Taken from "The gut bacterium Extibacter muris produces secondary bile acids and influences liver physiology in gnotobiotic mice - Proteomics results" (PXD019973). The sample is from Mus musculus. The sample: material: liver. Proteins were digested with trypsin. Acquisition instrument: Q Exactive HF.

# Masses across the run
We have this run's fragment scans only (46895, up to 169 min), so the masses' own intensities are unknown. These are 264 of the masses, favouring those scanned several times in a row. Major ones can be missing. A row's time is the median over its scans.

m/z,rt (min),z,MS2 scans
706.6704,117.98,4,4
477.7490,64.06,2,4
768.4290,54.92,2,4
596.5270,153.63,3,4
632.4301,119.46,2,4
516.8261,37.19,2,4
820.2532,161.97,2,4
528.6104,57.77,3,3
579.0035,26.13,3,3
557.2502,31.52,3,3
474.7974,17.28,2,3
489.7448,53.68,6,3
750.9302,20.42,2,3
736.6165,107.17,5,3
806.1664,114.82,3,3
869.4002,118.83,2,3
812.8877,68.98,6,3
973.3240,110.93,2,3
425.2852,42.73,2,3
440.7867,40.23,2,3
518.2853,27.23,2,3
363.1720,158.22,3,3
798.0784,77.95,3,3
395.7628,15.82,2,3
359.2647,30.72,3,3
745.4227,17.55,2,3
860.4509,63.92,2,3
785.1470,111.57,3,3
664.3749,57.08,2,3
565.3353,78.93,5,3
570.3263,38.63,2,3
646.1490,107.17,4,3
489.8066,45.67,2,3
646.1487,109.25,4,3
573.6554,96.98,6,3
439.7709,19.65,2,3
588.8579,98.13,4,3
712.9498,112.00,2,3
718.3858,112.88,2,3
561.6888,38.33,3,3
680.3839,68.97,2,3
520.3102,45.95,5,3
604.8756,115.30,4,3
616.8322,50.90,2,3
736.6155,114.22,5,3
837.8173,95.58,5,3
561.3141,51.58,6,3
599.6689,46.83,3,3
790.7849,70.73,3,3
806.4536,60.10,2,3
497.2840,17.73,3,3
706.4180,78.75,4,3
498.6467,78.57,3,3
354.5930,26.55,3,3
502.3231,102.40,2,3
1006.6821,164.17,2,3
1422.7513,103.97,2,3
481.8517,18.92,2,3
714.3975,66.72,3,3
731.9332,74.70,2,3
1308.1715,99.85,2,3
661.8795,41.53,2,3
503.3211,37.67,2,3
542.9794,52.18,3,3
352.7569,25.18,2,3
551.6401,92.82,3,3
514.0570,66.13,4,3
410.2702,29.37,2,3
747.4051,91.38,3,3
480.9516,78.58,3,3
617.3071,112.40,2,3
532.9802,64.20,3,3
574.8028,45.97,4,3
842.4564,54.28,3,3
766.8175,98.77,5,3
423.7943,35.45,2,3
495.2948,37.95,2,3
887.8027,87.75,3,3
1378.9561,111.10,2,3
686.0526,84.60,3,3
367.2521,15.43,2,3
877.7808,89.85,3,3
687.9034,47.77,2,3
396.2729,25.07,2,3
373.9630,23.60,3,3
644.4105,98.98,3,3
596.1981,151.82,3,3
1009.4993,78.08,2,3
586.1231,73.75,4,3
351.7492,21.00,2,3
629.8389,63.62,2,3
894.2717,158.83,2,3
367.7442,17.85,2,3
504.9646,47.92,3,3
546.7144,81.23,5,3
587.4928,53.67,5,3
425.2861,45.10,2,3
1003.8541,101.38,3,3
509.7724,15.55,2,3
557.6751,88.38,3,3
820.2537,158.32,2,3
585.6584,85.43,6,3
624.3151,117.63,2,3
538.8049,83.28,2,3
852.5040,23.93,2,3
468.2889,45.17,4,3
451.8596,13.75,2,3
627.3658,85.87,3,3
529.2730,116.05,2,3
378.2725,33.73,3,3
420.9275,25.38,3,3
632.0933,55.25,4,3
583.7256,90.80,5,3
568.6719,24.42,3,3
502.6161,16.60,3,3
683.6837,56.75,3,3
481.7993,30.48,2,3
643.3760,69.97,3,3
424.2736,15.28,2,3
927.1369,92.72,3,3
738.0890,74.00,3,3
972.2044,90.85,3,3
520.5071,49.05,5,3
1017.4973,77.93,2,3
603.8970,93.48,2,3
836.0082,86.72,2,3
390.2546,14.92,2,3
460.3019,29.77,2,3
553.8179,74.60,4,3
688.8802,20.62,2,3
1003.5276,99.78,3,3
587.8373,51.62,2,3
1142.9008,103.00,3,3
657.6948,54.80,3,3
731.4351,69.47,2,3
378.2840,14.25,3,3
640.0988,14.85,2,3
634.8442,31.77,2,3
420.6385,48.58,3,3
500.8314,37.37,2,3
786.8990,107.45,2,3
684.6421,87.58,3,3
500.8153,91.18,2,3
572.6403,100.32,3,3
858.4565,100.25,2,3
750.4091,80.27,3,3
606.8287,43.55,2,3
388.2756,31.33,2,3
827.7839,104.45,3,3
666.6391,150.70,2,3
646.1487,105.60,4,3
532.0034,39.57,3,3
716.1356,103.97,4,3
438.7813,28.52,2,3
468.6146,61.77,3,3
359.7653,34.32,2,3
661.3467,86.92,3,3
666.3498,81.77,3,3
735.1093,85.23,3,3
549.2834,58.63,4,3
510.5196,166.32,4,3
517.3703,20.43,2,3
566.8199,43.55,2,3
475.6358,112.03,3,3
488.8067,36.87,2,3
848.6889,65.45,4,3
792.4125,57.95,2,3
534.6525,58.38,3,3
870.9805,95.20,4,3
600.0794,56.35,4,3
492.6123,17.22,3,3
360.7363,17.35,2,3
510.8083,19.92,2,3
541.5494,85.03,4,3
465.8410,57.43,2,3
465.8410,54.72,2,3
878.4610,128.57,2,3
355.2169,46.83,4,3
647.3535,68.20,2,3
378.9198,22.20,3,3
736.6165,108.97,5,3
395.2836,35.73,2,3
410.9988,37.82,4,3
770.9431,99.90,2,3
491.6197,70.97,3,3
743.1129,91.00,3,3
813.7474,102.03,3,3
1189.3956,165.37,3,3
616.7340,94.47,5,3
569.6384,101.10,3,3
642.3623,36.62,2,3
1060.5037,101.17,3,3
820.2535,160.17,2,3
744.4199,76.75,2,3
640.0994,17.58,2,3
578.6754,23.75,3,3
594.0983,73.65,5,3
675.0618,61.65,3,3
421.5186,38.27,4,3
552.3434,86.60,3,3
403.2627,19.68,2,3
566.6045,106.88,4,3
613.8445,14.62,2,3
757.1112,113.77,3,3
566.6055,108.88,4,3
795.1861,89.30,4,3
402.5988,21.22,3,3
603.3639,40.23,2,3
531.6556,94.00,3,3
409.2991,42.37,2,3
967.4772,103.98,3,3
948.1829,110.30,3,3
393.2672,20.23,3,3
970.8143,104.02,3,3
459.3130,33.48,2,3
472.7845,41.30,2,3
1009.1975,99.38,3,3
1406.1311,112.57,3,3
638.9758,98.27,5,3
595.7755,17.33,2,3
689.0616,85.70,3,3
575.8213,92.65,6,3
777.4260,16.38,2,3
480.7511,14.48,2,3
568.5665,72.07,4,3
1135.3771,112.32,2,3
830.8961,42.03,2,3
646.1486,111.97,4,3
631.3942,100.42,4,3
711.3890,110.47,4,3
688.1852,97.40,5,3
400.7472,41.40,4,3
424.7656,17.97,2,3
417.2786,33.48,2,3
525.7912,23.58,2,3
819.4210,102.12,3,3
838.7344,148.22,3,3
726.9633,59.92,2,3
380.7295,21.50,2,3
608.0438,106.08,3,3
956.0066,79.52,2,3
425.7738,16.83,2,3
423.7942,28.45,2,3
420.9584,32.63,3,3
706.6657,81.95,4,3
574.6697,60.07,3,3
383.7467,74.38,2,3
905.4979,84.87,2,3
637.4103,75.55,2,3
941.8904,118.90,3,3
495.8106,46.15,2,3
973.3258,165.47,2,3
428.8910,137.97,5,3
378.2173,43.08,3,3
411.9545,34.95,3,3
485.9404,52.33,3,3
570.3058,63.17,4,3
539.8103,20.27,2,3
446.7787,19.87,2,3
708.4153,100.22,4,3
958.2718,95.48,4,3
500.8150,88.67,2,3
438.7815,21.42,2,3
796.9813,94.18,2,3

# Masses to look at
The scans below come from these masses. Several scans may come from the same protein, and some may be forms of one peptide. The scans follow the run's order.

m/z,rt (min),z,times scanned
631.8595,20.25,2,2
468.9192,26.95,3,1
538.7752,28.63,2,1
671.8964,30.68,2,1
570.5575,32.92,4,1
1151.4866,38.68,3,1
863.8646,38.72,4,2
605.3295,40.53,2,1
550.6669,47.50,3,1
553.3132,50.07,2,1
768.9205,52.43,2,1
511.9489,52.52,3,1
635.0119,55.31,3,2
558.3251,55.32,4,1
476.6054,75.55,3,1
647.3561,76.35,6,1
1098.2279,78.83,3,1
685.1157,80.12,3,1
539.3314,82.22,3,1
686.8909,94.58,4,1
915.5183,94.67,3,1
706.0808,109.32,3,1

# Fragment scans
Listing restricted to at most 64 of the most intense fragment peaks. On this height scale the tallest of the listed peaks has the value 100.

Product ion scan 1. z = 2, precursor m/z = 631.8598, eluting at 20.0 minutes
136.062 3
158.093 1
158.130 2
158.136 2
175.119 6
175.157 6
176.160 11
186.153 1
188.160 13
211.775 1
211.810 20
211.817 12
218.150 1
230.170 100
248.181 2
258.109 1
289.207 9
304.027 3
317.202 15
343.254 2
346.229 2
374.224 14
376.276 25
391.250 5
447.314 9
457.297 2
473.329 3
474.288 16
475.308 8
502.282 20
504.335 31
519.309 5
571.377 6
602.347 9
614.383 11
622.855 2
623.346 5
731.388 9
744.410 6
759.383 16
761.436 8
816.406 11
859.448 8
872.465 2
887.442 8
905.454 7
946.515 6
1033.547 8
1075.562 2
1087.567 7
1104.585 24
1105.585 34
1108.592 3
Call: [+229.1629]-SGQQEGAK[+229.1629] - 0.99
Labelled peaks:
* 230.170 = intact tag
* 258.109 = int(EGA)
* 289.207 = a1
* 317.202 = b1
* 346.229 = a2
* 374.224 = b2
* 376.276 = y1
* 447.314 = y2
* 474.288 = a3
* 502.282 = b3
* 504.335 = y3
* 622.855 = prec-H2O++
* 623.346 = prec-NH3++
* 731.388 = a5
* 744.410 = y5-NH3
* 759.383 = b5
* 761.436 = y5
* 816.406 = b6
* 859.448 = a7
* 872.465 = y6-NH3
* 887.442 = b7
* 946.515 = y7

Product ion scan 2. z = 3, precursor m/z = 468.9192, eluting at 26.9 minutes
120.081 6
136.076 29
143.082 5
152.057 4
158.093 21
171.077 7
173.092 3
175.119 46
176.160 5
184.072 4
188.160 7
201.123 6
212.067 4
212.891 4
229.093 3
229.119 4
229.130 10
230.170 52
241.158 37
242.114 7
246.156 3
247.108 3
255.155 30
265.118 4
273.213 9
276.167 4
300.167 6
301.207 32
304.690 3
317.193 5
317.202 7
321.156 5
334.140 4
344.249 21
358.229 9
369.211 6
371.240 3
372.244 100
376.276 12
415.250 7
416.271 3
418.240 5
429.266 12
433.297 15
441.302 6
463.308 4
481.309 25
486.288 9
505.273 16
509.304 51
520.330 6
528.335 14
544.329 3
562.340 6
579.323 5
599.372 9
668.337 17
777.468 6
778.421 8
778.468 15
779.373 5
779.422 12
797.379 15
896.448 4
Call: [+229.1629]-AAHVEYSTAAR - 0.99
Labelled peaks:
* 136.076 = immonium Y
* 143.082 = int(AA)
* 158.093 = y1-NH3
* 173.092 = int(TA)
* 175.119 = y1
* 201.123 = int(VE-CO)
* 229.119 = int(VE)
* 229.130 = y2-NH3
* 230.170 = intact tag
* 246.156 = y2
* 255.155 = b3++
* 273.213 = a1
* 300.167 = y3-NH3
* 301.207 = b1
* 304.690 = b4++
* 317.193 = y3
* 344.249 = a2
* 369.211 = b5++
* 372.244 = b2
* 418.240 = y4
* 481.309 = a3
* 505.273 = y5
* 509.304 = b3
* 668.337 = y6
* 779.373 = y7-H2O
* 797.379 = y7
* 896.448 = y8

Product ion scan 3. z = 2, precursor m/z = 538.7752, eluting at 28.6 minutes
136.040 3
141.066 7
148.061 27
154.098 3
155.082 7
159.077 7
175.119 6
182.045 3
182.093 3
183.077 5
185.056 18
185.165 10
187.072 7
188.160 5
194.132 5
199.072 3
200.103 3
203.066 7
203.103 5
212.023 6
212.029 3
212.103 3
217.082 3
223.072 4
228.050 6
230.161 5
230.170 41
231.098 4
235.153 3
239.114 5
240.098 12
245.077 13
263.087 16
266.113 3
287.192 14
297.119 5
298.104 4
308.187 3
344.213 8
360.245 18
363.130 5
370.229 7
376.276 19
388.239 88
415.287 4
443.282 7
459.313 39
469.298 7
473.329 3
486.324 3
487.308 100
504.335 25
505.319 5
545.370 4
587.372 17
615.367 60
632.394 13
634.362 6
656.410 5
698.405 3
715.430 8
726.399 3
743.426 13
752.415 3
Call: [+229.1629]-GTVQQADE - 0.99
Labelled peaks:
* 148.061 = y1
* 159.077 = int(AD-CO)
* 187.072 = int(AD)
* 200.103 = int(QA)
* 230.170 = intact tag
* 245.077 = y2-H2O
* 263.087 = y2
* 287.192 = b1
* 360.245 = a2
* 370.229 = b2-H2O
* 388.239 = b2
* 459.313 = a3
* 469.298 = b3-H2O
* 487.308 = b3
* 587.372 = a4
* 615.367 = b4
* 715.430 = a5
* 726.399 = b5-NH3
* 743.426 = b5

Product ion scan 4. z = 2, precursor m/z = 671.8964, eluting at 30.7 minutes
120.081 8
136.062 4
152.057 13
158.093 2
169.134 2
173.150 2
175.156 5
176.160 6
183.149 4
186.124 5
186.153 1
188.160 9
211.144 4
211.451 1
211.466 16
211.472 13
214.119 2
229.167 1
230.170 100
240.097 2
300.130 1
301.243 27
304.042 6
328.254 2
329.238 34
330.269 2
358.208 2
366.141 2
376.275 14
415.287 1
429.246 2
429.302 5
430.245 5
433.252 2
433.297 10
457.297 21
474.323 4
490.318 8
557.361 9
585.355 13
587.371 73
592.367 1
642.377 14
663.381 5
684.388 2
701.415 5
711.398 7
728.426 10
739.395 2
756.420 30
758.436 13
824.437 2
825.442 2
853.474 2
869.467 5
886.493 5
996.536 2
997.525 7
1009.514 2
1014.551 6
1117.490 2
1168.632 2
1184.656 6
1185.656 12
Call: [+229.1629]-VQQGNPGGK[+229.1629] - 0.99
Labelled peaks:
* 230.170 = intact tag
* 300.130 = int(QGN)
* 301.243 = a1
* 329.238 = b1
* 376.275 = y1
* 415.287 = y2-H2O
* 429.302 = a2
* 433.297 = y2
* 457.297 = b2
* 490.318 = y3
* 557.361 = a3
* 585.355 = b3
* 587.371 = y4
* 642.377 = b4
* 663.381 = prec-NH3++
* 684.388 = y5-NH3
* 701.415 = y5
* 728.426 = a5
* 739.395 = b5-NH3
* 756.420 = b5
* 758.436 = y6
* 853.474 = b6
* 869.467 = y7-NH3
* 886.493 = y7
* 997.525 = y8-NH3
* 1014.551 = y8

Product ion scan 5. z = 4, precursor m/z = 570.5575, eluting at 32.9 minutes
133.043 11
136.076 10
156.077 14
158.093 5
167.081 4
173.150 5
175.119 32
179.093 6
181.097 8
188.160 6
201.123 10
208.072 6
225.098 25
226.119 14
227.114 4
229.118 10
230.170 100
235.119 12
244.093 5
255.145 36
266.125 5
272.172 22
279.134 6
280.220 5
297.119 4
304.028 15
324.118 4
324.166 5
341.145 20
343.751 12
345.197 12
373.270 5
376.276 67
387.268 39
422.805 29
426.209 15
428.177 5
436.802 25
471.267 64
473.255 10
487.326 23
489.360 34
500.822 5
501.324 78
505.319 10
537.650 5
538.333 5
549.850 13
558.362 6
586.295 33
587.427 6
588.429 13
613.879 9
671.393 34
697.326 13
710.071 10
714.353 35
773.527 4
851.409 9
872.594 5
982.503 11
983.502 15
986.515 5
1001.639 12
Call: [+229.1629]-K[+229.1629]VSVEPQDSHQDAQPR - 0.99
Labelled peaks:
* 158.093 = y1-NH3
* 175.119 = y1
* 201.123 = int(VE-CO)
* 225.098 = int(SH)
* 226.119 = int(PQ)
* 229.118 = int(VE)
* 230.170 = intact tag
* 244.093 = int(QD)
* 255.145 = y2-NH3
* 266.125 = int(HQ)
* 272.172 = y2
* 341.145 = int(PQD)
* 343.751 = b2++
* 387.268 = b3++
* 426.209 = y7++
* 428.177 = int(PQDS)
* 436.802 = b4++
* 471.267 = y4
* 501.324 = b5++
* 549.850 = b6++
* 586.295 = y5
* 587.427 = b1
* 613.879 = b7++
* 671.393 = b8++
* 697.326 = y6-NH3
* 714.353 = y6
* 773.527 = b3
* 851.409 = y7
* 872.594 = b4
* 1001.639 = b5

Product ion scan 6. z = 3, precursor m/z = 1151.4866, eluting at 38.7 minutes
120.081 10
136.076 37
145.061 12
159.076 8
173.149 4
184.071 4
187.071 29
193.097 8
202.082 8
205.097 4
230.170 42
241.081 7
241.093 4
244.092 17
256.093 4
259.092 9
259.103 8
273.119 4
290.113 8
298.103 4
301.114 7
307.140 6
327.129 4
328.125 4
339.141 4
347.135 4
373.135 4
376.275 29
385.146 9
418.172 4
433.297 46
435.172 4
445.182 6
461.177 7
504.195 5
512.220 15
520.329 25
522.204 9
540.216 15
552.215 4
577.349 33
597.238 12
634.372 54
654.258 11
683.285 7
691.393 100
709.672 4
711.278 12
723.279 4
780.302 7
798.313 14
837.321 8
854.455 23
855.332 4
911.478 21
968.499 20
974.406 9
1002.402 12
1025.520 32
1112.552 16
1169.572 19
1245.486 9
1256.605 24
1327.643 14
Call: GGSGGSHGGGSGFGGESGGSYGGGEEASGSGGGYGGGSGK[+229.1629] - 0.99
Labelled peaks:
* 120.081 = immonium F
* 136.076 = immonium Y
* 145.061 = int(GS)
* 159.076 = int(AS)
* 184.071 = b3-H2O
* 187.071 = int(GE)
* 202.082 = b3
* 205.097 = int(GF)
* 230.170 = intact tag
* 241.081 = int(EE-H2O)
* 241.093 = b4-H2O
* 244.092 = int(GGE)
* 259.092 = int(EE)
* 259.103 = b4
* 301.114 = int(GGGE)
* 339.141 = int(GGSH)
* 347.135 = b10-H2O++
* 373.135 = int(GGEE)
* 376.275 = y1
* 385.146 = b6-H2O
* 433.297 = y2
* 512.220 = a7
* 520.329 = y3
* 522.204 = b7-H2O
* 540.216 = b7
* 577.349 = y4
* 597.238 = b8
* 634.372 = y5
* 654.258 = b9
* 683.285 = a10
* 691.393 = y6
* 711.278 = b10
* 780.302 = b11-H2O
* 798.313 = b11
* 837.321 = b12-H2O
* 854.455 = y7
* 855.332 = b12
* 911.478 = y8
* 968.499 = y9
* 974.406 = a13
* 1002.402 = b13
* 1025.520 = y10
* 1112.552 = y11
* 1169.572 = y12
* 1245.486 = b16
* 1256.605 = y13
* 1327.643 = y14

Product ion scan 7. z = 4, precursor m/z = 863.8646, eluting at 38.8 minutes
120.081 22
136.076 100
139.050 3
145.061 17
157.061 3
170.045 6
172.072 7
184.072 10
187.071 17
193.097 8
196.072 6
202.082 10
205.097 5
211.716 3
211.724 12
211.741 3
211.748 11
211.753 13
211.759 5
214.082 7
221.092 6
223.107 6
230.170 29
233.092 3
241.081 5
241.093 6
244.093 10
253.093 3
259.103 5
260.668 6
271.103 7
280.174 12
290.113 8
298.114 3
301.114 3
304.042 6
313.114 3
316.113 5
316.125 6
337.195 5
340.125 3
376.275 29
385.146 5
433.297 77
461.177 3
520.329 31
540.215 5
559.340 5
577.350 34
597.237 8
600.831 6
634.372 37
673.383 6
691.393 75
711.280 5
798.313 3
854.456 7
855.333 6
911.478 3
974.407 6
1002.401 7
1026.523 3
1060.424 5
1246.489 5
The same neutral mass as scan 6, at another charge and at about the same time. Shared peaks include that scan's y1, y2, y3, y4, y5, y6, y7 and y8.
Call: GGSGGSHGGGSGFGGESGGSYGGGEEASGSGGGYGGGSGK[+229.1629] - 0.90
Labelled peaks:
* 120.081 = immonium F
* 136.076 = immonium Y
* 145.061 = int(GS)
* 172.072 = int(GGG)
* 184.072 = b3-H2O
* 187.071 = int(GE)
* 193.097 = int(YG-CO)
* 202.082 = b3
* 205.097 = int(GF)
* 221.092 = int(YG)
* 230.170 = intact tag
* 241.093 = b4-H2O
* 244.093 = int(GGE)
* 259.103 = b4
* 260.668 = y3++
* 280.174 = y4-H2O++
* 290.113 = b8-H2O++
* 298.114 = b5-H2O
* 301.114 = int(GGGE)
* 316.113 = int(GEE)
* 316.125 = b5
* 337.195 = y6-H2O++
* 376.275 = y1
* 385.146 = b6-H2O
* 433.297 = y2
* 520.329 = y3
* 540.215 = b7
* 559.340 = y4-H2O
* 577.350 = y4
* 597.237 = b8
* 634.372 = y5
* 673.383 = y6-H2O
* 691.393 = y6
* 711.280 = b10
* 798.313 = b11
* 854.456 = y7
* 855.333 = b12
* 911.478 = y8
* 974.407 = a13
* 1002.401 = b13

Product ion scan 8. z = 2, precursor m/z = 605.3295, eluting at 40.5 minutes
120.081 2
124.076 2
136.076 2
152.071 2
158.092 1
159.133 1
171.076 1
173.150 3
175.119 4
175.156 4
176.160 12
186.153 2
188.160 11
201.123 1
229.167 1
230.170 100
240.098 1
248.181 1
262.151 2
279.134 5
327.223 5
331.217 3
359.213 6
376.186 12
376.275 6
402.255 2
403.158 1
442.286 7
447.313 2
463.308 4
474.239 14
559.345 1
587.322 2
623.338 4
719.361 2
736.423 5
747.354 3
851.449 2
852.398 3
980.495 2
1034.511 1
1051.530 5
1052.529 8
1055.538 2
Call: [+229.1629]-EDAMASK[+229.1629] - 0.95
Labelled peaks:
* 230.170 = intact tag
* 331.217 = a1
* 359.213 = b1
* 376.275 = y1
* 463.308 = y2
* 474.239 = b2
* 719.361 = a5
* 736.423 = y5
* 747.354 = b5
* 851.449 = y6

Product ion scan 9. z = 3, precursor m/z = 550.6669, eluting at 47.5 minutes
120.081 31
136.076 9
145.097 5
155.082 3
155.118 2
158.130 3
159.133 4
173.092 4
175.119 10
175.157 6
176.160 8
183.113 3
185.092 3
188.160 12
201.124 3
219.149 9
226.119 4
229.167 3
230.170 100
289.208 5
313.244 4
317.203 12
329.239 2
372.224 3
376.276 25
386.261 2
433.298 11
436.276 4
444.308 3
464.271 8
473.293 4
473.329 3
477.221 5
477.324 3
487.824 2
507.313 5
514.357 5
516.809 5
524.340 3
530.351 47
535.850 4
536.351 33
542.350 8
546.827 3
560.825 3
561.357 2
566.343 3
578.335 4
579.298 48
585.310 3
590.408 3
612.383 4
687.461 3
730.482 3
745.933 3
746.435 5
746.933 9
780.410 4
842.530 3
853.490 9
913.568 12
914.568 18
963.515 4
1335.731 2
Call: [+229.1629]-SFDPSK[+229.1629]PGK[+229.1629] - 0.99
Labelled peaks:
* 120.081 = immonium F
* 155.082 = int(PG)
* 185.092 = int(PS)
* 230.170 = intact tag
* 289.208 = a1
* 317.203 = b1
* 376.276 = y1
* 433.298 = y2
* 436.276 = a2
* 444.308 = y4++
* 464.271 = b2
* 487.824 = y5++
* 524.340 = int(PSK[+229.1629]-H2O)
* 530.351 = y3
* 536.351 = y6++
* 542.350 = int(PSK[+229.1629])
* 560.825 = b6++
* 579.298 = b3

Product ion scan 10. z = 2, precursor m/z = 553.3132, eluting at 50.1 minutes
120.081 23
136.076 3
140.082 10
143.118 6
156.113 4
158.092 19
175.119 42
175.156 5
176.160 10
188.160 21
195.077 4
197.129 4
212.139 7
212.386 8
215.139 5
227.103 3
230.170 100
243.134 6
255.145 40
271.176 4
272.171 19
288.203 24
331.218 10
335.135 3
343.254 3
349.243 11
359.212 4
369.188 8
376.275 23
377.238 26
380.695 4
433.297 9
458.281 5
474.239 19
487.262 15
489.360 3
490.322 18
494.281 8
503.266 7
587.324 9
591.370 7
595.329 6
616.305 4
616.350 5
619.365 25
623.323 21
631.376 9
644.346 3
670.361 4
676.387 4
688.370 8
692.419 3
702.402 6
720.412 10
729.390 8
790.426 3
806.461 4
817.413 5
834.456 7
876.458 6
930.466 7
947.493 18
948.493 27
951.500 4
Call: [+229.1629]-FLETNPR - 0.99
Labelled peaks:
* 120.081 = immonium F
* 158.092 = y1-NH3
* 175.119 = y1
* 230.170 = intact tag
* 255.145 = y2-NH3
* 272.171 = y2
* 349.243 = a1
* 369.188 = y3-NH3
* 377.238 = b1
* 487.262 = y4
* 490.322 = b2
* 591.370 = a3
* 616.305 = y5
* 619.365 = b3
* 692.419 = a4
* 702.402 = b4-H2O
* 720.412 = b4
* 729.390 = y6
* 806.461 = a5
* 834.456 = b5

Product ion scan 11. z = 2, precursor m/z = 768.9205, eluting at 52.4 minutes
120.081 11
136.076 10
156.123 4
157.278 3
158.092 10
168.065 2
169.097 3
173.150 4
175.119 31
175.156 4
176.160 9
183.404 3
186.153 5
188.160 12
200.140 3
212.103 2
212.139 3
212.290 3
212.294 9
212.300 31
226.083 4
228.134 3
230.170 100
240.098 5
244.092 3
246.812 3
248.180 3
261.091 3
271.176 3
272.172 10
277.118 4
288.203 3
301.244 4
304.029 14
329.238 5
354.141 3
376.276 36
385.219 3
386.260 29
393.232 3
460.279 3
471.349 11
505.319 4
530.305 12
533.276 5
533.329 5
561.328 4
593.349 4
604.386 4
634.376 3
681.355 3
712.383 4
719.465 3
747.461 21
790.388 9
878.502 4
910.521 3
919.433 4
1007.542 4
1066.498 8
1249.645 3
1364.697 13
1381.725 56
Call: IK[+229.1629]FEMEQNLR - 0.99
Labelled peaks:
* 120.081 = immonium F
* 158.092 = y1-NH3
* 175.119 = y1
* 230.170 = intact tag
* 271.176 = y2-NH3
* 288.203 = y2
* 385.219 = y3-NH3
* 471.349 = b2
* 530.305 = y4
* 634.376 = int(K[+229.1629]FE)
* 712.383 = y9++
* 719.465 = a4
* 747.461 = b4
* 790.388 = y6
* 878.502 = b5
* 919.433 = y7
* 1007.542 = b6
* 1066.498 = y8
* 1249.645 = b8

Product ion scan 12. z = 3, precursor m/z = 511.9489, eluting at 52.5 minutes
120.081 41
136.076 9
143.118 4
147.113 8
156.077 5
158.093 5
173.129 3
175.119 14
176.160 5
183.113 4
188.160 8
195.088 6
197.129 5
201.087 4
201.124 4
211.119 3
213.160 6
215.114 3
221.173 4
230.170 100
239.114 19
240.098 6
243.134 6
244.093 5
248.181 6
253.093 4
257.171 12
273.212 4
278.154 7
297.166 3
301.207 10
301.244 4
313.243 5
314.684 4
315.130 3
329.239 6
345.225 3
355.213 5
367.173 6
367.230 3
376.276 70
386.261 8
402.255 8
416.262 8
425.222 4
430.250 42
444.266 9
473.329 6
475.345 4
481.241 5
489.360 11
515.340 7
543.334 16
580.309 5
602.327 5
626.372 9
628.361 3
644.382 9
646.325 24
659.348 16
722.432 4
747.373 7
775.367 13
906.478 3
Call: [+229.1629]-AEITFDDHK[+229.1629] - 0.99
Labelled peaks:
* 120.081 = immonium F
* 230.170 = intact tag
* 257.171 = y2++
* 273.212 = a1
* 301.207 = b1
* 314.684 = y3++
* 376.276 = y1
* 402.255 = a2
* 430.250 = b2
* 515.340 = a3
* 543.334 = b3
* 626.372 = b4-H2O
* 628.361 = y3
* 644.382 = b4
* 906.478 = b6

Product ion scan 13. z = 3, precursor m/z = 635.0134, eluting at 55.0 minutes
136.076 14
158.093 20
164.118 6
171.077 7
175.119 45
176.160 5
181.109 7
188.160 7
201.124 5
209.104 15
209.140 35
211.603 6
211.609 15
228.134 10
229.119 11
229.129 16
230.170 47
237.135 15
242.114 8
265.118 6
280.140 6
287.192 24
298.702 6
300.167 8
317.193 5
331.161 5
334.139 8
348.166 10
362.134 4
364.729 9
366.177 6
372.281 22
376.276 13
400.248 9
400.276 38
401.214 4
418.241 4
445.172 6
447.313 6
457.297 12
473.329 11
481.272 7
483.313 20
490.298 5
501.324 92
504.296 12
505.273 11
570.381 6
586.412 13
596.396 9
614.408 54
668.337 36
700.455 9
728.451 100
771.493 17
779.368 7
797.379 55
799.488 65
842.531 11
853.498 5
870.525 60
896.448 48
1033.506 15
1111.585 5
Relative to scan 2, this peptide measures about 498.28 Da heavier. The peaks in common include that scan's y1, y3, y4, y5, y6, y7 and y8. Moved by the same mass, divided by the ion's charge: scan 2's b1 to 799.488 (b6 here), b2 to 870.525 (b7 here), b3++ to 504.296 (b8++ here).
Call: [+229.1629]-GITINAAHVEYSTAAR - 0.99
Labelled peaks:
* 136.076 = immonium Y
* 158.093 = y1-NH3
* 175.119 = y1
* 181.109 = int(AH-CO)
* 201.124 = int(VE-CO)
* 209.104 = int(AH)
* 209.140 = int(HV-CO)
* 228.134 = int(IN)
* 229.119 = int(VE)
* 229.129 = y2-NH3
* 230.170 = intact tag
* 237.135 = int(HV)
* 280.140 = int(AAH)
* 287.192 = b1
* 300.167 = y3-NH3
* 317.193 = y3
* 331.161 = int(STAA)
* 348.166 = int(HVE-H2O)
* 366.177 = int(HVE)
* 372.281 = a2
* 400.276 = b2
* 401.214 = y4-NH3
* 418.241 = y4
* 473.329 = a3
* 483.313 = b3-H2O
* 501.324 = b3
* 504.296 = b8++
* 505.273 = y5
* 586.412 = a4
* 596.396 = b4-H2O
* 614.408 = b4
* 668.337 = y6
* 700.455 = a5
* 728.451 = b5
* 771.493 = a6
* 779.368 = y7-H2O
* 797.379 = y7
* 799.488 = b6
* 842.531 = a7
* 853.498 = b7-NH3
* 870.525 = b7
* 896.448 = y8
* 1033.506 = y9

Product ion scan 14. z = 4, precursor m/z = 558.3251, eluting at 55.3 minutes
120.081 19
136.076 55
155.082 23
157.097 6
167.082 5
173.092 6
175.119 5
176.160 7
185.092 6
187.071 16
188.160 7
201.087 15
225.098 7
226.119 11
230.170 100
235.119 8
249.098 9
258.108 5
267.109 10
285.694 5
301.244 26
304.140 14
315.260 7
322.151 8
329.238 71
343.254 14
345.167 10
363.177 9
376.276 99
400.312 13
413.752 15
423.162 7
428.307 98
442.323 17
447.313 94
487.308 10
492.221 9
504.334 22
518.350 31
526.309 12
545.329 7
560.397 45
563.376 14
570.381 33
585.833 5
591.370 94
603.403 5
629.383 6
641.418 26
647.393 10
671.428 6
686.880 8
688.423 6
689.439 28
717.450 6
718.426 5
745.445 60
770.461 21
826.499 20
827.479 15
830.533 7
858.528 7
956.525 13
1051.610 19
Call: [+229.1629]-VVYPGLPSHPQHELAK[+229.1629] - 0.99
Labelled peaks:
* 136.076 = immonium Y
* 155.082 = int(PG)
* 157.097 = int(PS-CO)
* 167.082 = int(PS-H2O)
* 185.092 = int(PS)
* 225.098 = int(SH)
* 226.119 = int(PQ)
* 230.170 = intact tag
* 235.119 = int(HP)
* 249.098 = int(HE-H2O)
* 267.109 = int(HE)
* 301.244 = a1
* 304.140 = int(PSH-H2O)
* 322.151 = int(PSH)
* 329.238 = b1
* 363.177 = int(HPQ)
* 376.276 = y1
* 400.312 = a2
* 413.752 = y5++
* 428.307 = b2
* 447.313 = y2
* 492.221 = int(PQHE)
* 526.309 = y7++
* 560.397 = y3
* 563.376 = a3
* 585.833 = y8-H2O++
* 591.370 = b3
* 671.428 = y4-H2O
* 686.880 = y10++
* 688.423 = b4
* 689.439 = y4
* 717.450 = a5
* 745.445 = b5
* 826.499 = y5
* 830.533 = a6
* 858.528 = b6
* 1051.610 = y7

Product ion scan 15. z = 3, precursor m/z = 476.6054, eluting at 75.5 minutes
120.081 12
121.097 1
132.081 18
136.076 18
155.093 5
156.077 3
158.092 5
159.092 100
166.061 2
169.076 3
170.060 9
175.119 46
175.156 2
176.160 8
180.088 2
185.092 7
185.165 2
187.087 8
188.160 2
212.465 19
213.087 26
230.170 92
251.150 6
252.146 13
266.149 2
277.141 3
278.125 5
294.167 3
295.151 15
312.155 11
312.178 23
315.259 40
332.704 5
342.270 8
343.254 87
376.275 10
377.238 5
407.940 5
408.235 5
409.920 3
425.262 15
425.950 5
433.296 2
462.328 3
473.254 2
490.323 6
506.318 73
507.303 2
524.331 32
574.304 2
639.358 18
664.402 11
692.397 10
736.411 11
Call: [+229.1629]-IYWPDVIHR - 0.99
Labelled peaks:
* 136.076 = immonium Y
* 158.092 = y1-NH3
* 159.092 = immonium W
* 175.119 = y1
* 185.092 = int(PD-CO)
* 213.087 = int(PD)
* 230.170 = intact tag
* 251.150 = int(IH)
* 294.167 = y2-H2O
* 295.151 = y2-NH3
* 312.155 = int(PDV)
* 312.178 = y2
* 315.259 = a1
* 343.254 = b1
* 408.235 = y3-NH3
* 425.262 = y3
* 506.318 = b2
* 507.303 = y4-NH3
* 524.331 = y4
* 639.358 = y5
* 664.402 = a3
* 692.397 = b3
* 736.411 = y6

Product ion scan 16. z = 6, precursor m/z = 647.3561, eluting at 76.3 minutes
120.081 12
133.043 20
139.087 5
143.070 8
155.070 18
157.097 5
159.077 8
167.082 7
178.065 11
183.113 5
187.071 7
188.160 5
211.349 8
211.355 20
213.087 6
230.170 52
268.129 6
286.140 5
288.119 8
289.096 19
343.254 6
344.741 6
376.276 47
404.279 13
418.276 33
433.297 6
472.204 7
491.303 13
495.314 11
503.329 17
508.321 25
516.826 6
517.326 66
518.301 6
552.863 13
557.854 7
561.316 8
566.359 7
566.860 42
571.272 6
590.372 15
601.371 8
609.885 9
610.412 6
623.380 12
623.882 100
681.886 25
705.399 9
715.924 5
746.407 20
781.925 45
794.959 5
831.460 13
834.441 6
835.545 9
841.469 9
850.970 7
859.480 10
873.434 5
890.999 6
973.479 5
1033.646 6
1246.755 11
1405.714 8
Call: [+229.1629]-K[+229.1629]TFPTVNPSTGEVIC[+57.0215]QVAEGNK[+229.1629]EDVDK[+229.1629] - 0.99
Labelled peaks:
* 120.081 = immonium F
* 133.043 = immonium C(cam)
* 159.077 = int(TG)
* 187.071 = int(GE)
* 230.170 = intact tag
* 268.129 = int(PST-H2O)
* 286.140 = int(PST)
* 288.119 = int(TGE)
* 289.096 = int(C[+57.0215]Q)
* 344.741 = b2++
* 376.276 = y1
* 418.276 = b3++
* 472.204 = int(PSTGE)
* 491.303 = y2
* 508.321 = b5-H2O++
* 517.326 = b5++
* 557.854 = b6-H2O++
* 566.860 = b6++
* 571.272 = int(PSTGEV)
* 590.372 = y3
* 623.882 = b7++
* 681.886 = y8++
* 705.399 = y4
* 715.924 = b9++
* 746.407 = y9++
* 781.925 = y10++
* 794.959 = b11++
* 831.460 = y11++
* 834.441 = y5
* 835.545 = b3
* 850.970 = b12-NH3++
* 859.480 = b12++
* 1033.646 = b5
* 1246.755 = b7

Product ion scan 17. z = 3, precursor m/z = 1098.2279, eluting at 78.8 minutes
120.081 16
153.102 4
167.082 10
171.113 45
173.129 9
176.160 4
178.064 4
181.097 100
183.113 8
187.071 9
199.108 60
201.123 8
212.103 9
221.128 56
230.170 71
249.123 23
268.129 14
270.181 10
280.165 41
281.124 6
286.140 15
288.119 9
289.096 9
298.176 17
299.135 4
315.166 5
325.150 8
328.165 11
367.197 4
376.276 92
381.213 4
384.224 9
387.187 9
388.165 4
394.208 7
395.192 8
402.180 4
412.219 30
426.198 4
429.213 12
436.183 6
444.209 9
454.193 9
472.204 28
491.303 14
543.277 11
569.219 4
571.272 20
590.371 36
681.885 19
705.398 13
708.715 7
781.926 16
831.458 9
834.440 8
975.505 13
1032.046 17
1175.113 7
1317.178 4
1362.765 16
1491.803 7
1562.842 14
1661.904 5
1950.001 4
Relative to scan 16, the neutral mass is about 586.43 Da lighter. The peaks in common include scan 16's y1, y2, y3, y4, y5, y8++, y10++ and y11++.
Call: TFPTVNPSTGEVIC[+57.0215]QVAEGNK[+229.1629]EDVDK[+229.1629] - 0.99
Labelled peaks:
* 120.081 = immonium F
* 221.128 = a2
* 230.170 = intact tag
* 249.123 = b2
* 268.129 = int(PST-H2O)
* 280.165 = int(PTV-H2O)
* 281.124 = int(NPS-H2O)
* 286.140 = int(PST)
* 288.119 = int(TGE)
* 298.176 = int(PTV)
* 299.135 = int(NPS)
* 315.166 = int(TVN)
* 328.165 = b3-H2O
* 376.276 = y1
* 387.187 = int(TGEV)
* 388.165 = int(C[+57.0215]QV)
* 402.180 = int(IC[+57.0215]Q)
* 412.219 = int(PTVN)
* 429.213 = b4-H2O
* 472.204 = int(PSTGE)
* 491.303 = y2
* 571.272 = int(PSTGEV)
* 590.371 = y3
* 681.885 = y8++
* 705.398 = y4
* 781.926 = y10++
* 831.458 = y11++
* 834.440 = y5
* 975.505 = y13++
* 1032.046 = y14++
* 1317.178 = y20++
* 1362.765 = y8
* 1491.803 = y9
* 1562.842 = y10
* 1661.904 = y11
* 1950.001 = y13

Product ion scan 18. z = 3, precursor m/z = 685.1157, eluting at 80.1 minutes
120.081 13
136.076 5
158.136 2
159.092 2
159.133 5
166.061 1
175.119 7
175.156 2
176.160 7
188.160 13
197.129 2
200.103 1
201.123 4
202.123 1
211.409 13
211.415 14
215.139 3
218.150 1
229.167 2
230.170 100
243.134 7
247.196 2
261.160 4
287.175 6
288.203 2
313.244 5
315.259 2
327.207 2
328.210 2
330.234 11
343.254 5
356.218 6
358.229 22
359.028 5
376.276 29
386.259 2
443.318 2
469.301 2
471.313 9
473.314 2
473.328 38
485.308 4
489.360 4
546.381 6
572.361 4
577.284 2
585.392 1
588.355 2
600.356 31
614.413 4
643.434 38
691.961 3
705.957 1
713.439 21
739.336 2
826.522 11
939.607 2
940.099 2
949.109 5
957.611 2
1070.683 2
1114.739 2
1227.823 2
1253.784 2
Call: [+229.1629]-QLELILNK[+229.1629]PGLK[+229.1629] - 0.99
Labelled peaks:
* 230.170 = intact tag
* 330.234 = a1
* 356.218 = int(LEL)
* 358.229 = b1
* 376.276 = y1
* 443.318 = a2
* 469.301 = int(LELI)
* 471.313 = b2
* 489.360 = y2
* 546.381 = y3
* 572.361 = a3
* 585.392 = int(LNK[+229.1629])
* 600.356 = b3
* 614.413 = y7++
* 643.434 = y4
* 705.957 = b8++
* 713.439 = b4
* 826.522 = b5
* 939.607 = b6
* 1114.739 = y6
* 1227.823 = y7

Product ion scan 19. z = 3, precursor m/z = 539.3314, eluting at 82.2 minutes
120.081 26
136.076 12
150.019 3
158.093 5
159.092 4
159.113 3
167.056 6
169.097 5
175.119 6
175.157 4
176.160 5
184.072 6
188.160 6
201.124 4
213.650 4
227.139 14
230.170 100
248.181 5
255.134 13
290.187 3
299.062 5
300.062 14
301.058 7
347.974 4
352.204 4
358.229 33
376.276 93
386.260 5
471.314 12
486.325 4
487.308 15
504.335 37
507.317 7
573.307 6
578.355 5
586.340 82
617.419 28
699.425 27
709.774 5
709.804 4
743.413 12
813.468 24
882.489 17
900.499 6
Call: [+229.1629]-QIDLNSVLQK[+229.1629] - 0.99
Labelled peaks:
* 230.170 = intact tag
* 358.229 = b1
* 376.276 = y1
* 471.314 = b2
* 486.325 = y2-H2O
* 487.308 = y2-NH3
* 504.335 = y2
* 507.317 = y7-NH3++
* 586.340 = b3
* 617.419 = y3
* 699.425 = b4
* 813.468 = b5
* 882.489 = b6-H2O
* 900.499 = b6

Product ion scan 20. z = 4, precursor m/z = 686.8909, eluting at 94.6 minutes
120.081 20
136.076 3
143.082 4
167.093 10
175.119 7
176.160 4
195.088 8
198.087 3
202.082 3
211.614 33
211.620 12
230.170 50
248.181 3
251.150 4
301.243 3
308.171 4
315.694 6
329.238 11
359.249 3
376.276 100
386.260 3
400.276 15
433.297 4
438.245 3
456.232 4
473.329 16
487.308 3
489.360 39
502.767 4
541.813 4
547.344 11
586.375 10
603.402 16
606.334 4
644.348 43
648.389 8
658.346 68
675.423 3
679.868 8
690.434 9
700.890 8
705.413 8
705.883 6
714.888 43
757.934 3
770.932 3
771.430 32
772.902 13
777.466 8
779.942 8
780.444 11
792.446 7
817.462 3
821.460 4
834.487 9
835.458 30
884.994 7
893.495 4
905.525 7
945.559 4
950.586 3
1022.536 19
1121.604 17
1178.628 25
Call: [+229.1629]-VAFTGSTEVGHLIQVAAGSSNLK[+229.1629] - 0.99
Labelled peaks:
* 120.081 = immonium F
* 143.082 = int(AA)
* 167.093 = int(GH-CO)
* 195.088 = int(GH)
* 202.082 = int(SN)
* 230.170 = intact tag
* 251.150 = int(HL)
* 301.243 = a1
* 308.171 = int(GHL)
* 329.238 = b1
* 359.249 = y1-NH3
* 376.276 = y1
* 400.276 = b2
* 489.360 = y2
* 547.344 = b3
* 586.375 = y3-NH3
* 603.402 = y3
* 648.389 = b4
* 658.346 = b11++
* 690.434 = y4
* 705.413 = b5
* 705.883 = b12-H2O++
* 714.888 = b12++
* 771.430 = b13++
* 777.466 = y5
* 792.446 = b6
* 817.462 = y6-NH3
* 834.487 = y6
* 835.458 = b14++
* 884.994 = b15++
* 893.495 = b7
* 905.525 = y7
* 1022.536 = b8
* 1121.604 = b9
* 1178.628 = b10

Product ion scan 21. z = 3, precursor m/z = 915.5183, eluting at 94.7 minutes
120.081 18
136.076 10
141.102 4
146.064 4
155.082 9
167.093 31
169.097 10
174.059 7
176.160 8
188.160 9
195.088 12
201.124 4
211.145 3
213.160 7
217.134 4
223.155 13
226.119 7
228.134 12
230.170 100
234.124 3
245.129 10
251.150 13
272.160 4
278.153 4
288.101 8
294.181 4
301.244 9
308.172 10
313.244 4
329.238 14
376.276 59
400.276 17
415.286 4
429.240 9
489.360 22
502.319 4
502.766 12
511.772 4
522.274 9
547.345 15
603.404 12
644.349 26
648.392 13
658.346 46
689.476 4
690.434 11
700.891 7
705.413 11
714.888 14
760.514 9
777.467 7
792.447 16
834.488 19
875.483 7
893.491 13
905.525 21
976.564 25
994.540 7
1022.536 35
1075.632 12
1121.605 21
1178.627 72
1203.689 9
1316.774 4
The same neutral mass as scan 20, at another charge and at about the same time. The peaks in common include that scan's b12++, y1, y2, y3, y4, y5, y6 and y7.
Call: [+229.1629]-VAFTGSTEVGHLIQVAAGSSNLK[+229.1629] - 0.99
Labelled peaks:
* 120.081 = immonium F
* 167.093 = int(GH-CO)
* 195.088 = int(GH)
* 223.155 = int(HL-CO)
* 228.134 = int(QV)
* 230.170 = intact tag
* 251.150 = int(HL)
* 301.244 = a1
* 308.172 = int(GHL)
* 329.238 = b1
* 376.276 = y1
* 400.276 = b2
* 489.360 = y2
* 547.345 = b3
* 603.404 = y3
* 648.392 = b4
* 658.346 = b11++
* 690.434 = y4
* 705.413 = b5
* 714.888 = b12++
* 777.467 = y5
* 792.447 = b6
* 834.488 = y6
* 875.483 = b7-H2O
* 893.491 = b7
* 905.525 = y7
* 976.564 = y8
* 994.540 = a8
* 1022.536 = b8
* 1075.632 = y9
* 1121.605 = b9
* 1178.627 = b10
* 1203.689 = y10
* 1316.774 = y11

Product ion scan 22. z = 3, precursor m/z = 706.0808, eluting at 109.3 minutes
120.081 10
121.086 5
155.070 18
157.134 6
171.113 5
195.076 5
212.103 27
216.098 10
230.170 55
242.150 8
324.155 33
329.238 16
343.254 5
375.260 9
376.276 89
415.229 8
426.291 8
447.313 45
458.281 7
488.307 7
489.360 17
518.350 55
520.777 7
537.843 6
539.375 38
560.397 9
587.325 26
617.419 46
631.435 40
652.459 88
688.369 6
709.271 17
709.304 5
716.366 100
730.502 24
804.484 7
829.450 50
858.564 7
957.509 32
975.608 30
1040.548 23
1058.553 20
Call: [+229.1629]-VEEEIQTLSQVLAAK[+229.1629] - 0.99
Labelled peaks:
* 216.098 = int(SQ)
* 230.170 = intact tag
* 242.150 = int(IQ)
* 329.238 = b1
* 376.276 = y1
* 447.313 = y2
* 458.281 = b2
* 518.350 = y3
* 587.325 = b3
* 631.435 = y4
* 688.369 = a4
* 716.366 = b4
* 730.502 = y5
* 829.450 = b5
* 858.564 = y6
* 957.509 = b6
* 1040.548 = b7-H2O
* 1058.553 = b7

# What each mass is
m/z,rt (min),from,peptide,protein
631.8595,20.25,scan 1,[+229.1629]-SGQQEGAK[+229.1629],Aldh2
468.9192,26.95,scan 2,[+229.1629]-AAHVEYSTAAR,Tufm
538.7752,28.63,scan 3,[+229.1629]-GTVQQADE,Rpl9
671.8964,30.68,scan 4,[+229.1629]-VQQGNPGGK[+229.1629],Lpp
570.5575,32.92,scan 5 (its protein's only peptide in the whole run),[+229.1629]-K[+229.1629]VSVEPQDSHQDAQPR,Slco2b1 (rests on one peptide)
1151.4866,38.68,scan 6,GGSGGSHGGGSGFGGESGGSYGGGEEASGSGGGYGGGSGK[+229.1629],"KRT9 of Homo sapiens (or a close relative), a contaminant"
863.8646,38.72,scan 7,GGSGGSHGGGSGFGGESGGSYGGGEEASGSGGGYGGGSGK[+229.1629],"KRT9 of Homo sapiens (or a close relative), a contaminant"
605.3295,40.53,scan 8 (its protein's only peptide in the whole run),[+229.1629]-EDAMASK[+229.1629],Smpd5 (rests on one peptide)
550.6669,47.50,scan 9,[+229.1629]-SFDPSK[+229.1629]PGK[+229.1629],Pon1
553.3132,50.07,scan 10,[+229.1629]-FLETNPR,Cth
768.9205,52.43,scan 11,IK[+229.1629]FEMEQNLR,"KRT9 of Homo sapiens (or a close relative), a contaminant"
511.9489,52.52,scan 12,[+229.1629]-AEITFDDHK[+229.1629],Flnb
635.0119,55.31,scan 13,[+229.1629]-GITINAAHVEYSTAAR,Tufm
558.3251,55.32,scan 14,[+229.1629]-VVYPGLPSHPQHELAK[+229.1629],Cth
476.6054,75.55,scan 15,[+229.1629]-IYWPDVIHR,Rnaset2b
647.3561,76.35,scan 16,[+229.1629]-K[+229.1629]TFPTVNPSTGEVIC[+57.0215]QVAEGNK[+229.1629]EDVDK[+229.1629],Aldh2
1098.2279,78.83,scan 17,TFPTVNPSTGEVIC[+57.0215]QVAEGNK[+229.1629]EDVDK[+229.1629],Aldh2
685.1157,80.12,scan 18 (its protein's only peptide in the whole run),[+229.1629]-QLELILNK[+229.1629]PGLK[+229.1629],Akr1d1 (rests on one peptide)
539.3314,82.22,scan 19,[+229.1629]-QIDLNSVLQK[+229.1629],Rnaset2b
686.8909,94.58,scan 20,[+229.1629]-VAFTGSTEVGHLIQVAAGSSNLK[+229.1629],Aldh2
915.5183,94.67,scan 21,[+229.1629]-VAFTGSTEVGHLIQVAAGSSNLK[+229.1629],Aldh2
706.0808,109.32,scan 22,[+229.1629]-VEEEIQTLSQVLAAK[+229.1629],Tpd52

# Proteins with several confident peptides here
- Scans 1, 16, 17, 20 and 21: 4 peptides of Aldehyde dehydrogenase, mitochondrial (Aldh2, P47738). These scans cover residues 54-80, 260-282 and 378-385 of its 519 residues.
- Scans 2 and 13: 2 peptides of Elongation factor Tu, mitochondrial (Tufm, Q8BFR5). These scans cover residues 105-120 of its 452 residues.
- Scans 6, 7 and 11: 2 peptides of Keratin, type I cytoskeletal 9 (KRT9, P35527, Homo sapiens), a common contaminant. These scans cover residues 241-250 and 580-619 of its 623 residues.
- Scans 10 and 14: 2 peptides of Cystathionine gamma-lyase (Cth, Q8VCN5). These scans cover residues 278-284 and 288-303 of its 398 residues.
- Scans 15 and 19: 2 peptides of Ribonuclease T2-B (Rnaset2b, C0HKG6). These scans cover residues 99-107 and 148-157 of its 259 residues.